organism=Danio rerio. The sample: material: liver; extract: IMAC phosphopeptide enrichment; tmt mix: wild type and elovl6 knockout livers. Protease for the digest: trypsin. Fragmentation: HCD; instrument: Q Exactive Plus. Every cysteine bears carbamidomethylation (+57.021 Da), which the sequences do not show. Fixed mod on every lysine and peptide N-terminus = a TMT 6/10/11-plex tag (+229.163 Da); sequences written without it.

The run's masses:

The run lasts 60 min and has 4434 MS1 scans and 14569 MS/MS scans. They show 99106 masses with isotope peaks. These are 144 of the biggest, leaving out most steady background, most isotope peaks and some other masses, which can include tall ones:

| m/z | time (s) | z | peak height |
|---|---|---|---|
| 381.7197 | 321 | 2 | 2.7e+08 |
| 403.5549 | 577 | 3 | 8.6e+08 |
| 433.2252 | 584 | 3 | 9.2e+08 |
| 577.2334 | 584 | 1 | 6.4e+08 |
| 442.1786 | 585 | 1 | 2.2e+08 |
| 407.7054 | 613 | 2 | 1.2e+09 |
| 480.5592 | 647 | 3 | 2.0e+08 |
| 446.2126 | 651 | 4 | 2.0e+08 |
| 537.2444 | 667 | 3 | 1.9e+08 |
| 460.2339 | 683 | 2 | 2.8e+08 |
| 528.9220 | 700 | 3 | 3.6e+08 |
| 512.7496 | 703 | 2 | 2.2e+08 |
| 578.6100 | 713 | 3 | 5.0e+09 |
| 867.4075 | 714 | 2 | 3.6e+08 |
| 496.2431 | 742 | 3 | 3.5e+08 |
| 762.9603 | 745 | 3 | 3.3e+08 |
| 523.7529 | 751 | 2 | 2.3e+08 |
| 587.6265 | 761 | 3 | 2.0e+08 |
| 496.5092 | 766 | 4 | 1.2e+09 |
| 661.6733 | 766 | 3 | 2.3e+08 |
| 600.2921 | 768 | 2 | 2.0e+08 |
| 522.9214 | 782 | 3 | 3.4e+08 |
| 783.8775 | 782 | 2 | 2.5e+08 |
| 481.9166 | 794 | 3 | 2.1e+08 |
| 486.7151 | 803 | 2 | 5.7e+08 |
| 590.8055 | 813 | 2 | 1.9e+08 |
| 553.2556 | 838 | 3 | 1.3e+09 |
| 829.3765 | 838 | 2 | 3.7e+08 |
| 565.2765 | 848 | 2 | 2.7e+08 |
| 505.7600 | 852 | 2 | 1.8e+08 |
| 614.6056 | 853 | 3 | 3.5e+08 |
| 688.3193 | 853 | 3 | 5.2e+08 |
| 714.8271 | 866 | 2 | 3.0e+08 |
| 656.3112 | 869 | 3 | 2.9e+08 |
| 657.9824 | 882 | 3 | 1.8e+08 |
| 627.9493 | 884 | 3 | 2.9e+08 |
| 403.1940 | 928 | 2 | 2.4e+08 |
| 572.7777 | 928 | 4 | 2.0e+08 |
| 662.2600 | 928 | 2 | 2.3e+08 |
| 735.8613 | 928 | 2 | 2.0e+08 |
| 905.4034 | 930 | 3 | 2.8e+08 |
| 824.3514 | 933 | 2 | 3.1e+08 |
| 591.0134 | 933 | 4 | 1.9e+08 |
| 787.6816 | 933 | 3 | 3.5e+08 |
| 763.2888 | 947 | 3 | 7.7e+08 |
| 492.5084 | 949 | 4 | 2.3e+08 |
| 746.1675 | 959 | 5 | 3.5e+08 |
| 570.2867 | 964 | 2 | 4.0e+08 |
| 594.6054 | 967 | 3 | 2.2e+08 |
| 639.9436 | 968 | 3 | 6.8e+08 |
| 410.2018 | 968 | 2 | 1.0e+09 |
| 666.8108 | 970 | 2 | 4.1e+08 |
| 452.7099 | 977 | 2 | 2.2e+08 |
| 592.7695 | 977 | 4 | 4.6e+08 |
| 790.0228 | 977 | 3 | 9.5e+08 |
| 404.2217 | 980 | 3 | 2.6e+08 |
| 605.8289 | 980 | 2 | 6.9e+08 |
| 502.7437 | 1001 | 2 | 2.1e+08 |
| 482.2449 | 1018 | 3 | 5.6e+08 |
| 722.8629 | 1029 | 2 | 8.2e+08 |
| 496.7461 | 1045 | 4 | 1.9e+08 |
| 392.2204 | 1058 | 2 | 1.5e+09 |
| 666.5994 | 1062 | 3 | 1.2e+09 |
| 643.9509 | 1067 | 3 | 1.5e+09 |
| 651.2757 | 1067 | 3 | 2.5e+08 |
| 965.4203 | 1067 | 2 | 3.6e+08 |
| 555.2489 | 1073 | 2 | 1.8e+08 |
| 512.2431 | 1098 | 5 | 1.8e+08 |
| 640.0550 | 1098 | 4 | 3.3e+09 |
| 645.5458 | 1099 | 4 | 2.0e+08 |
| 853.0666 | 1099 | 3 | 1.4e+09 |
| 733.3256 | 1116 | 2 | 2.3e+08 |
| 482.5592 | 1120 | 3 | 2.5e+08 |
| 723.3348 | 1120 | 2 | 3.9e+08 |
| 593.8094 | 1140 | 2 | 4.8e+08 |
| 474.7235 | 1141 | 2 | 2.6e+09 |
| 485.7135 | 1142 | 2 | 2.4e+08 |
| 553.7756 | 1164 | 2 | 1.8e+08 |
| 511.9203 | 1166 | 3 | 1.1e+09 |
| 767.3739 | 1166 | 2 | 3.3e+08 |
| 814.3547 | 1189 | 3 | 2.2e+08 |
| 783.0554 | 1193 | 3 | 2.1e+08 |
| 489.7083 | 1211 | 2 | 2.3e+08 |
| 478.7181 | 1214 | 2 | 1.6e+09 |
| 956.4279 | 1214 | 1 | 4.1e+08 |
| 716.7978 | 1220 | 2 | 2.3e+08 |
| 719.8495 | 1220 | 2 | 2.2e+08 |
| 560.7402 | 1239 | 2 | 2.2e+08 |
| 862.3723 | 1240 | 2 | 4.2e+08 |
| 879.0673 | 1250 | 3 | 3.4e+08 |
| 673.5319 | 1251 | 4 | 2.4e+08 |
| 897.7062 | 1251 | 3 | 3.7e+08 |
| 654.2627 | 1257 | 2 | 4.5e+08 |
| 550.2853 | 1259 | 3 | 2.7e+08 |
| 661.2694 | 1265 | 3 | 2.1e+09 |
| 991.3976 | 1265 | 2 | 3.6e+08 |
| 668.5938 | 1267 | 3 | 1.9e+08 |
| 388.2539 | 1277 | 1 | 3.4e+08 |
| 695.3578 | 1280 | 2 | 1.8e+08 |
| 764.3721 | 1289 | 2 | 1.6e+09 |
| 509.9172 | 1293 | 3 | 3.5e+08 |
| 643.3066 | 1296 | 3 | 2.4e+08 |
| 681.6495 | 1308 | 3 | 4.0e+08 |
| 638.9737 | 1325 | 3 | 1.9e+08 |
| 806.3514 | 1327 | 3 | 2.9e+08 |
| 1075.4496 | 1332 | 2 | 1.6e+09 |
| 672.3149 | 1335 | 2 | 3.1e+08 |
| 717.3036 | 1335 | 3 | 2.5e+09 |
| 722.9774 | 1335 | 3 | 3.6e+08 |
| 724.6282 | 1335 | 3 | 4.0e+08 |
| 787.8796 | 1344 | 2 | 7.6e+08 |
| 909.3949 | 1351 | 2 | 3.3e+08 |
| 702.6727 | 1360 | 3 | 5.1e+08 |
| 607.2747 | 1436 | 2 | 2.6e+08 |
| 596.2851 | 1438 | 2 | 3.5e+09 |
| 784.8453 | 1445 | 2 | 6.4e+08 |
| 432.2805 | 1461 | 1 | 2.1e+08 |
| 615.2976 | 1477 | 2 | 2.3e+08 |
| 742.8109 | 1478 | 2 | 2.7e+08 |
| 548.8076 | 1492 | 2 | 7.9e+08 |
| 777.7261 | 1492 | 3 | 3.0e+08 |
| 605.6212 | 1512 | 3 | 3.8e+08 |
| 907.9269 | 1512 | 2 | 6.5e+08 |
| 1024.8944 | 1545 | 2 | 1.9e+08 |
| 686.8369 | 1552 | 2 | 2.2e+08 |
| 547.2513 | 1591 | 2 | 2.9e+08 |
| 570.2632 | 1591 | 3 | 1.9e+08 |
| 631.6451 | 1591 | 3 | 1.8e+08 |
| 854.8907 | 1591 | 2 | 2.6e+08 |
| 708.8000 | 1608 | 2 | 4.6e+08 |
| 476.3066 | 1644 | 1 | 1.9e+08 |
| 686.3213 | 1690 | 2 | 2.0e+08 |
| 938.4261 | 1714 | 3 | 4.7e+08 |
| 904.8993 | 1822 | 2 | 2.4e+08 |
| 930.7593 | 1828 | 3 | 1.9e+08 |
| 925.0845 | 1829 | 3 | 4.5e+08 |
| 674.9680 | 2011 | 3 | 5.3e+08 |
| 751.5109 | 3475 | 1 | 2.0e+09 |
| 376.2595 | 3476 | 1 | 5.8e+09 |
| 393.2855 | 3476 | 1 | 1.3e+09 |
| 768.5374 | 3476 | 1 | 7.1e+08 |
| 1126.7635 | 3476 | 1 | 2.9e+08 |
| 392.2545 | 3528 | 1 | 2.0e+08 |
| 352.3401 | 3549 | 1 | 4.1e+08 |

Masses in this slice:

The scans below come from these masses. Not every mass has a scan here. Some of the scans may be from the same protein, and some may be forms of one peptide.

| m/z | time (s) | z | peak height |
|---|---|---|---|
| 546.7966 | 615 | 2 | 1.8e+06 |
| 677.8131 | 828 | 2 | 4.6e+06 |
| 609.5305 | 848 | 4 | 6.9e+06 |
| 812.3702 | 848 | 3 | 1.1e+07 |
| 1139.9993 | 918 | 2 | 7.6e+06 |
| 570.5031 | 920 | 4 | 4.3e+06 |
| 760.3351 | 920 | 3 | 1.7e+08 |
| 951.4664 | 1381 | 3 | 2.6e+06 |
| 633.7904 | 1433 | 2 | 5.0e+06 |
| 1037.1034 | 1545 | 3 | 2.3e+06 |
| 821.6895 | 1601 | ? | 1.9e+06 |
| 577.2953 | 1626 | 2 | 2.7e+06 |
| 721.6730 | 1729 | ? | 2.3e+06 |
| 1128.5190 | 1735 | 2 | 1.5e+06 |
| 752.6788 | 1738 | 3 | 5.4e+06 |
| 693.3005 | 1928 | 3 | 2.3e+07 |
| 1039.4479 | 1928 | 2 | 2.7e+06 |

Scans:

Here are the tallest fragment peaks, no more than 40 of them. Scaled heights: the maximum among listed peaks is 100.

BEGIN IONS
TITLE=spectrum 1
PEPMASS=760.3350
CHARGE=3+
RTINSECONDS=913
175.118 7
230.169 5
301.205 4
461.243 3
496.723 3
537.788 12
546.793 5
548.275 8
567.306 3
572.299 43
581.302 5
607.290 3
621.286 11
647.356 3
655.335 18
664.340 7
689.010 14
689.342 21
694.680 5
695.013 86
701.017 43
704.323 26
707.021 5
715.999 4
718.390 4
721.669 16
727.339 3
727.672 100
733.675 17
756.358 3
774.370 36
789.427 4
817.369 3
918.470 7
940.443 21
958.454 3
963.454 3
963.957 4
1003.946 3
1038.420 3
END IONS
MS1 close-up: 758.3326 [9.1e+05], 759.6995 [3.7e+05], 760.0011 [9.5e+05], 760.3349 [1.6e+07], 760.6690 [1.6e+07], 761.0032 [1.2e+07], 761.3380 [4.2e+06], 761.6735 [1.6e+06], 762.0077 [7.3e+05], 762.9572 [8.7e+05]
Annotation:
precursor-H3PO4(3+): 727.67
b10-H3PO4(2+): 572.30
y7: 774.37
b12-H3PO4(2+): 704.32
y9-H3PO4: 940.44
b9(2+): 537.79
b10(2+): 621.29
y5: 548.28
y1: 175.12
b8: 918.47
cleaved tag: 230.17
b6: 718.39
b1: 301.21
b7: 789.43
b5: 647.36
y9: 1038.42
y4: 461.24
b14-H3PO4(2+): 817.37
y7-H2O: 756.36
b18-H3PO4(2+): 1003.95
Sequence: ATSSAAAERS(ph)PS(ph)PESTANR
Conf.: confident
From: Nuclear speckle splicing regulatory protein 1 (nsrp1, Q568R1)

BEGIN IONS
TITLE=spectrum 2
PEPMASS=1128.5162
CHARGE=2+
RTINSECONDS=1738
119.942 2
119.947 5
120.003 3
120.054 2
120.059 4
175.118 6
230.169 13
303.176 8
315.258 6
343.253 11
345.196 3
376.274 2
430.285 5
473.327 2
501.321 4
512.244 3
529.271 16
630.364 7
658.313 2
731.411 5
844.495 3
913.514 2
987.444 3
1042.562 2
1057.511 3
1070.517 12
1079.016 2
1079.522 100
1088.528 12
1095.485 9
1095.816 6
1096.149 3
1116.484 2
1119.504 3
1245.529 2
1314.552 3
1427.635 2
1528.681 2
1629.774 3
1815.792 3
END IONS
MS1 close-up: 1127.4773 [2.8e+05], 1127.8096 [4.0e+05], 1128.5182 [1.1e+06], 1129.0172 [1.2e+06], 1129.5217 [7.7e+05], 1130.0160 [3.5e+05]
Annotation:
precursor-H3PO4(2+): 1079.52
y5: 529.27
cleaved tag: 230.17
b1: 343.25
y3: 303.18
b4: 630.36
a1: 315.26
y1: 175.12
b2: 430.29
b5: 731.41
b3: 501.32
y17-H3PO4: 1815.79
b13-H3PO4: 1629.77
y9: 987.44
precursor-H2O(2+): 1119.50
y5-NH3: 512.24
b6: 844.50
y12-H3PO4: 1314.55
b7-H3PO4: 913.51
y11: 1245.53
y14-H3PO4: 1528.68
y10: 1116.48
a3: 473.33
b8-H3PO4: 1042.56
y13-H3PO4: 1427.64
y6: 658.31
Sequence: ISAETLS(ph)EENNTEPEGAR
Conf.: confident
From: Serine/threonine-protein kinase RIO2 (riok2, Q6TGU9)

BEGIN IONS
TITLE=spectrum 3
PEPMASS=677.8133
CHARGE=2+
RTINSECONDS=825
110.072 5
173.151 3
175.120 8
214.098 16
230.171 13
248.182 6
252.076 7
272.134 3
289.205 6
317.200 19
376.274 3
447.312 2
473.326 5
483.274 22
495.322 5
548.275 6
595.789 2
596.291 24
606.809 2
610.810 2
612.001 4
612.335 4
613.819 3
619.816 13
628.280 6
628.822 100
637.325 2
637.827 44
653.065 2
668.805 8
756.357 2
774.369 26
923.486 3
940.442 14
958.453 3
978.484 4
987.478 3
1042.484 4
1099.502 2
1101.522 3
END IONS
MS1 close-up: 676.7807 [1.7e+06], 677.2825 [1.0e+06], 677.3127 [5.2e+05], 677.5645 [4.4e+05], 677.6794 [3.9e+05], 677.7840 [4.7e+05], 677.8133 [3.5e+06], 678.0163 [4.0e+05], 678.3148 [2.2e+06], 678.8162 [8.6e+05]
Relative to scan 1, the neutral mass is about 924.37 Da lighter. Recurring here: that scan's y1, y5 and y7.
Annotation:
precursor-H3PO4(2+): 628.82
y7: 774.37
b3-H3PO4: 483.27
b1: 317.20
y9-H3PO4: 940.44
cleaved tag: 230.17
precursor-H2O(2+): 668.81
y1: 175.12
a1: 289.21
y5: 548.28
y2-NH3: 272.13
y7-H2O: 756.36
Sequence: SPS(ph)PESTANR
Conf.: probable
From: Nuclear speckle splicing regulatory protein 1 (nsrp1, Q568R1)

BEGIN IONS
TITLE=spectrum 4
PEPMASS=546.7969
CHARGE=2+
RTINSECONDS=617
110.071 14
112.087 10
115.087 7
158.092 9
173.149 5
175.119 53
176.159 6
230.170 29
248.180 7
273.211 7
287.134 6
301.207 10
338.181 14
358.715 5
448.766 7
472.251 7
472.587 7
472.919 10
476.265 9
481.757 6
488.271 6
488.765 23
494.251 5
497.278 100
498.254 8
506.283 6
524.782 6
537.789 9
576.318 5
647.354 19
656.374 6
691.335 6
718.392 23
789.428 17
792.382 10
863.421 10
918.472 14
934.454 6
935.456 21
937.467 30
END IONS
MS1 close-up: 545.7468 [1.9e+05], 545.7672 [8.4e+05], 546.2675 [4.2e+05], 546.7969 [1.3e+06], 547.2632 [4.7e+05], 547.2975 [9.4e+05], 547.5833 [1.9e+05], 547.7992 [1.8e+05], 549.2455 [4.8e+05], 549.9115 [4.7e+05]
Relative to scan 1, the neutral mass is about 1186.40 Da lighter. The peaks in common include that scan's b1, b5, b6, b7, b8 and y1.
Annotation:
y1: 175.12
cleaved tag: 230.17
b6: 718.39
b5: 647.35
b7: 789.43
b8: 918.47
b1: 301.21
y8: 792.38
Imm-R-NH3: 112.09
precursor-H2O(2+): 537.79
y1-NH3: 158.09
a1: 273.21
y7: 691.34
y2-NH3: 287.13
b4: 576.32
Sequence: ATSSAAAER
Conf.: confident
From: Nuclear speckle splicing regulatory protein 1 (nsrp1, Q568R1)

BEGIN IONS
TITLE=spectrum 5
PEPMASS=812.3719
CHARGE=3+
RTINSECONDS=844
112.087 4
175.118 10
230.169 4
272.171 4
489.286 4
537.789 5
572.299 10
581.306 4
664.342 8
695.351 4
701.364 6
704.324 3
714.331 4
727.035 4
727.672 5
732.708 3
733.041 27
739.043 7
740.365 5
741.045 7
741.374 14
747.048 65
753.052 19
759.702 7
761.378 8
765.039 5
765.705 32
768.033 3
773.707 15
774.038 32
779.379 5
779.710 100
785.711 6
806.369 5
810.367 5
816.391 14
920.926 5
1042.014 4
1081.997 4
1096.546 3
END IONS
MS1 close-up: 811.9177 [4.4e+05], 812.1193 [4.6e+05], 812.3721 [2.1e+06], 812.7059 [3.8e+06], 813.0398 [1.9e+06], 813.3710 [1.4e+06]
Annotation:
precursor-H3PO4(3+): 779.71
y7-NH3: 816.39
y1: 175.12
b10-H3PO4(2+): 572.30
precursor-H2O(3+): 806.37
y14-H3PO4(2+): 810.37
b9(2+): 537.79
cleaved tag: 230.17
Imm-R-NH3: 112.09
b19-H3PO4(2+): 1082.00
b3: 489.29
y10-H3PO4: 1096.55
b12-H3PO4(2+): 704.32
Sequence: ATSSAAAERS(ph)PS(ph)PESTANRR
Conf.: possible
Close rivals: ATSSAAAERS(ph)PSPES(ph)TANRR (unlikely); ATSSAAAERS(ph)PSPEST(ph)ANRR (unlikely); ATSSAAAERSPS(ph)PES(ph)TANRR (unlikely)
From: Nuclear speckle splicing regulatory protein 1 (nsrp1, Q568R1)

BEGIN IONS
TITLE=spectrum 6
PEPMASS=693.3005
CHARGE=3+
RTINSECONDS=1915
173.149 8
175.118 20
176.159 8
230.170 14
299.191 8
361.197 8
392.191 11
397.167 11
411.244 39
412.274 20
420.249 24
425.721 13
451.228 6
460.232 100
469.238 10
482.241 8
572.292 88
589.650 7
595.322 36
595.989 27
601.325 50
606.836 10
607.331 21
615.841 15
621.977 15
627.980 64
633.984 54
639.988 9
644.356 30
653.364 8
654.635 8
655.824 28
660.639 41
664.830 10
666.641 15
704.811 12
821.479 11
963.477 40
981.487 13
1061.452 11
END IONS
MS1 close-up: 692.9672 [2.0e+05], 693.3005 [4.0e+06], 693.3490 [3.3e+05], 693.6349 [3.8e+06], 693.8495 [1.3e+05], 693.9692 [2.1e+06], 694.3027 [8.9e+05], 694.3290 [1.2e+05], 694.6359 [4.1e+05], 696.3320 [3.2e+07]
Annotation:
b6-H3PO4(2+): 460.23
y4: 572.29
precursor-H3PO4(3+): 660.64
y8-H3PO4: 963.48
b2-H3PO4: 412.27
y1: 175.12
cleaved tag: 230.17
b5(2+): 425.72
b10-H3PO4(2+): 704.81
y8: 1061.45
b1: 397.17
y8-H3PO4(2+): 482.24
y2: 361.20
Sequence: S(ph)LPSRS(ph)PPNT(ph)PNWR
Conf.: confident
From: protein-tyrosine-phosphatase (ptpn3, F1QLN8)

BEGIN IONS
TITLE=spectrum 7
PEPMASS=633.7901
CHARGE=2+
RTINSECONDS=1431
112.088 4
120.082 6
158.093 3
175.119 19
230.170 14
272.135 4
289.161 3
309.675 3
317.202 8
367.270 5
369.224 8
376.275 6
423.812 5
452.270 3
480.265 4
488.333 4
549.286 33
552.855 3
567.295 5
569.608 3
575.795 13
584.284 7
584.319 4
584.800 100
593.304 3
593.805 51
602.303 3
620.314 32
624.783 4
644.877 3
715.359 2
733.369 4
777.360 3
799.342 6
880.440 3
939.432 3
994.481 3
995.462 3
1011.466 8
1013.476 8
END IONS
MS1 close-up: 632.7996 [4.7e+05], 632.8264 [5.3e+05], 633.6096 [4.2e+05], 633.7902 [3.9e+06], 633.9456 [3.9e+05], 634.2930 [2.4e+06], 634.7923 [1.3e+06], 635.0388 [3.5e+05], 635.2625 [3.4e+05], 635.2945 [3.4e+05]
Annotation:
precursor-H3PO4(2+): 584.80
b3-H3PO4: 549.29
y5: 620.31
y1: 175.12
cleaved tag: 230.17
b1: 317.20
Imm-F: 120.08
precursor-H2O(2+): 624.78
y2-NH3: 272.14
Imm-R-NH3: 112.09
b2: 480.27
b5-H3PO4: 733.37
y5-H2O: 602.30
y2: 289.16
y1-NH3: 158.09
b7-H3PO4: 994.48
a2: 452.27
b6-H3PO4: 880.44
Sequence: SYS(ph)PSFNR
Conf.: probable
From: Rho GTPase-activating protein 23 isoform X1 (arhgap23a, A0A8M1RNB3)

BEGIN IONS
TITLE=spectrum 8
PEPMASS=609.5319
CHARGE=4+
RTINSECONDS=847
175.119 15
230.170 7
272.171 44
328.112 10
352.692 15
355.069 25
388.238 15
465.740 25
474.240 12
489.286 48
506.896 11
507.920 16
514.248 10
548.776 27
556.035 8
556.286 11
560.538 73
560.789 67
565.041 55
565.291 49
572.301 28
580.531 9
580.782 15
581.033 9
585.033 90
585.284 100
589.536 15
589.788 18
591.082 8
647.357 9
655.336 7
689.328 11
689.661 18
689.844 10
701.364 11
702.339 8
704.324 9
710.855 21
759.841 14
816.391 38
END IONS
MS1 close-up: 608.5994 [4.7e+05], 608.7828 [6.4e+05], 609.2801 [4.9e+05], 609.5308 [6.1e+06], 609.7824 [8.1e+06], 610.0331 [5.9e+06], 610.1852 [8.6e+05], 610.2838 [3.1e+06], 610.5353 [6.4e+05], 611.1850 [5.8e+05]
Annotation:
precursor-H3PO4(4+) M+1: 585.28
precursor-H3PO4(4+): 585.03
b3: 489.29
y7-NH3: 816.39
b10-H3PO4(2+): 572.30
y10-H3PO4(2+): 548.78
y8(2+): 465.74
y6(2+): 352.69
y1: 175.12
b12-H3PO4(2+): 704.32
b5: 647.36
cleaved tag: 230.17
Sequence: ATSSAAAERS(ph)PS(ph)PESTANRR
Conf.: likely
Close rivals: ATSS(ph)AAAERSPS(ph)PESTANRR (unlikely)
From: Nuclear speckle splicing regulatory protein 1 (nsrp1, Q568R1)

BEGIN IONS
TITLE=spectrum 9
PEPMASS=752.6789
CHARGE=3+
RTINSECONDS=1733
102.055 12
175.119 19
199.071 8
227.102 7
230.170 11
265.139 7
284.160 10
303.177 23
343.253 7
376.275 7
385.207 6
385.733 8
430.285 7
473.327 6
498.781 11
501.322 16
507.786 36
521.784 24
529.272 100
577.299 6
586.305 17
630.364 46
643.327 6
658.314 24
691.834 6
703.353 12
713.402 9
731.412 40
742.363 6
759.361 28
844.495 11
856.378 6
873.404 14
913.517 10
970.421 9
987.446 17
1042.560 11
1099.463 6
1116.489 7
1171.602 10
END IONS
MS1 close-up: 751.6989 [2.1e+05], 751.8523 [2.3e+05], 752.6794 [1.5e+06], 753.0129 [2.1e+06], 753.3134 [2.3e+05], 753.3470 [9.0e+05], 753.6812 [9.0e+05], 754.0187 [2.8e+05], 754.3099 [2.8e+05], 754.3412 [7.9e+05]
The same neutral mass as scan 2, at another charge and at about the same time. The peaks in common include that scan's b5, b6, y1, y3, y5, y6, y9 and y10.
Annotation:
y5: 529.27
b4: 630.36
b5: 731.41
y7: 759.36
y6: 658.31
y3: 303.18
y1: 175.12
y9: 987.45
b3: 501.32
y8: 873.40
Imm-E: 102.06
cleaved tag: 230.17
b8-H3PO4: 1042.56
b6: 844.50
b9-H3PO4: 1171.60
b7-H3PO4: 913.52
y9-NH3: 970.42
b5-H2O: 713.40
y10: 1116.49
b1: 343.25
b2: 430.29
y5(2+): 265.14
EP internal: 227.10
y8-NH3: 856.38
a3: 473.33
y10-NH3: 1099.46
Sequence: ISAETLS(ph)EENNTEPEGAR
Conf.: confident
From: Serine/threonine-protein kinase RIO2 (riok2, Q6TGU9)

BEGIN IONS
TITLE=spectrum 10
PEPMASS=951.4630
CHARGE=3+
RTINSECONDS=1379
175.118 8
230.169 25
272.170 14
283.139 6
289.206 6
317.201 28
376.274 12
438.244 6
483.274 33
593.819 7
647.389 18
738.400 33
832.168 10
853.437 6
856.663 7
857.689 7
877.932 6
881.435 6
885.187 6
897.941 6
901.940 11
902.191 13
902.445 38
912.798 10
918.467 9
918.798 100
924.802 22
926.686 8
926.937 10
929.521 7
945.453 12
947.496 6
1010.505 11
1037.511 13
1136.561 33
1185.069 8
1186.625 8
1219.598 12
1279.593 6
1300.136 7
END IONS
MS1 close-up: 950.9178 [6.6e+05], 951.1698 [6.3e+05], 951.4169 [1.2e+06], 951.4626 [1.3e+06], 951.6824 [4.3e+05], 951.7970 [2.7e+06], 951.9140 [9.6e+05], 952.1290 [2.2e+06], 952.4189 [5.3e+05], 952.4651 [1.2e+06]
Annotation:
precursor-H3PO4(3+): 918.80
b3-H3PO4: 483.27
y13(2+): 738.40
y20(2+): 1136.56
b1: 317.20
cleaved tag: 230.17
y18(2+): 1037.51
y1: 376.27
precursor-H2O(3+): 945.45
y22-H3PO4(2+): 1219.60
b10-H3PO4: 1279.59
a1: 289.21
Sequence: SPS(ph)PTPEEQDSRPTGVTGSAGEK
Conf.: possible
From: Phosphodiesterase (pde4cb, A0A0R4IMH2), if the peptide is right

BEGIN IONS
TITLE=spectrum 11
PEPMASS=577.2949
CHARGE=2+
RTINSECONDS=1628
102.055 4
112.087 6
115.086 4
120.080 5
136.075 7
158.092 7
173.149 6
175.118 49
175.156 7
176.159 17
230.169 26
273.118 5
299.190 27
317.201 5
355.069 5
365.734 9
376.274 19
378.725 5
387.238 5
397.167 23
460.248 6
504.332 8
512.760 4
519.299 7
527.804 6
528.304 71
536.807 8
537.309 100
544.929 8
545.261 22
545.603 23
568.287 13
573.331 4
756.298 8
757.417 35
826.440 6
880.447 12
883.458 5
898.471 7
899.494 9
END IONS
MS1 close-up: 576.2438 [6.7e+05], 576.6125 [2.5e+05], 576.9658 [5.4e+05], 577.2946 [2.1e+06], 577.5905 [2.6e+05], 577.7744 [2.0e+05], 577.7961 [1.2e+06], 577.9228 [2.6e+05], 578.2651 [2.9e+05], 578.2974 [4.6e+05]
Annotation:
precursor-H3PO4(2+): 528.30
y1: 175.12
y7: 757.42
cleaved tag: 230.17
b1: 397.17
precursor-H2O(2+): 568.29
y1-NH3: 158.09
y4: 460.25
Imm-R-NH3: 112.09
y2-NH3: 273.12
y5: 573.33
Sequence: S(ph)PSLGLDR
Conf.: confident
From: Testis-expressed protein 2 isoform X1 (tex2, A0AC58IZU5)

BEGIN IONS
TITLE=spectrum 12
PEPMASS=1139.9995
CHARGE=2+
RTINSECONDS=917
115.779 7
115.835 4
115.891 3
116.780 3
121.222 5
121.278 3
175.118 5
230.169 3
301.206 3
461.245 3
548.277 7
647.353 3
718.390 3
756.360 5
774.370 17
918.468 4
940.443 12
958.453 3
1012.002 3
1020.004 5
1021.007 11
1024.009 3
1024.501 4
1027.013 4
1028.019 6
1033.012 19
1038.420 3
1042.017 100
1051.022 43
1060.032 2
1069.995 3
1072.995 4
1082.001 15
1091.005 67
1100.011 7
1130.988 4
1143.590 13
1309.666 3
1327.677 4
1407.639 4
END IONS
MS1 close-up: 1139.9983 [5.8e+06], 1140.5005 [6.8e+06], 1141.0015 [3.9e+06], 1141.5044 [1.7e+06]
The same neutral mass as scan 1, at another charge and at about the same time. The peaks in common include that scan's b5, b6, b8, y1, y4, y5, y7 and y9.
Annotation:
precursor-H3PO4(2+): 1091.01
y7: 774.37
b10-H3PO4: 1143.59
y9-H3PO4: 940.44
y5: 548.28
y1: 175.12
y7-H2O: 756.36
b12-H3PO4: 1407.64
b8: 918.47
precursor-H2O(2+): 1130.99
b6: 718.39
y4: 461.25
cleaved tag: 230.17
b5: 647.35
b1: 301.21
y9: 1038.42
Sequence: ATSSAAAERS(ph)PS(ph)PESTANR
Conf.: confident
From: Nuclear speckle splicing regulatory protein 1 (nsrp1, Q568R1)

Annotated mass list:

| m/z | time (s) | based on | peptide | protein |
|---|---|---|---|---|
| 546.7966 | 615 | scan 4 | ATSSAAAER | nsrp1 |
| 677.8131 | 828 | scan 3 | SPS(ph)PESTANR | nsrp1 |
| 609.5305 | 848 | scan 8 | ATSSAAAERS(ph)PS(ph)PESTANRR (site uncertain) | nsrp1 |
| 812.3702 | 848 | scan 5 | ATSSAAAERS(ph)PS(ph)PESTANRR (site uncertain) | nsrp1 |
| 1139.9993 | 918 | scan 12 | ATSSAAAERS(ph)PS(ph)PESTANR | nsrp1 |
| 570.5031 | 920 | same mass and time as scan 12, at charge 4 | ATSSAAAERS(ph)PS(ph)PESTANR | nsrp1 |
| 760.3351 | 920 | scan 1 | ATSSAAAERS(ph)PS(ph)PESTANR | nsrp1 |
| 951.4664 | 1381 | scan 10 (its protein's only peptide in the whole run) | SPS(ph)PTPEEQDSRPTGVTGSAGEK (uncertain) | pde4cb, if the peptide is right (rests on one peptide) |
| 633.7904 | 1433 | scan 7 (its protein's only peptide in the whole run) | SYS(ph)PSFNR | arhgap23a (rests on one peptide) |
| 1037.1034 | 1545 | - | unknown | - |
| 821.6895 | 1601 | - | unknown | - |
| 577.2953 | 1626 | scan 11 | S(ph)PSLGLDR | tex2 |
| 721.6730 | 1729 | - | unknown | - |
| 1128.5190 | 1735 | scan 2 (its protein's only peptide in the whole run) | ISAETLS(ph)EENNTEPEGAR | riok2 (rests on one peptide) |
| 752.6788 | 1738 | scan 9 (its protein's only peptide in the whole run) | ISAETLS(ph)EENNTEPEGAR | riok2 (rests on one peptide) |
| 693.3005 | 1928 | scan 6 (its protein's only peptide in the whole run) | S(ph)LPSRS(ph)PPNT(ph)PNWR | ptpn3 (rests on one peptide) |
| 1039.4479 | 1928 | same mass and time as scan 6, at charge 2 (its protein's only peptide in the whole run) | S(ph)LPSRS(ph)PPNT(ph)PNWR | ptpn3 (rests on one peptide) |

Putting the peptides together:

- Scans 1, 3, 4, 5, 8 and 12: 4 peptides of Nuclear speckle splicing regulatory protein 1 (nsrp1, Q568R1). These scans cover residues 206-225 of its 516 residues.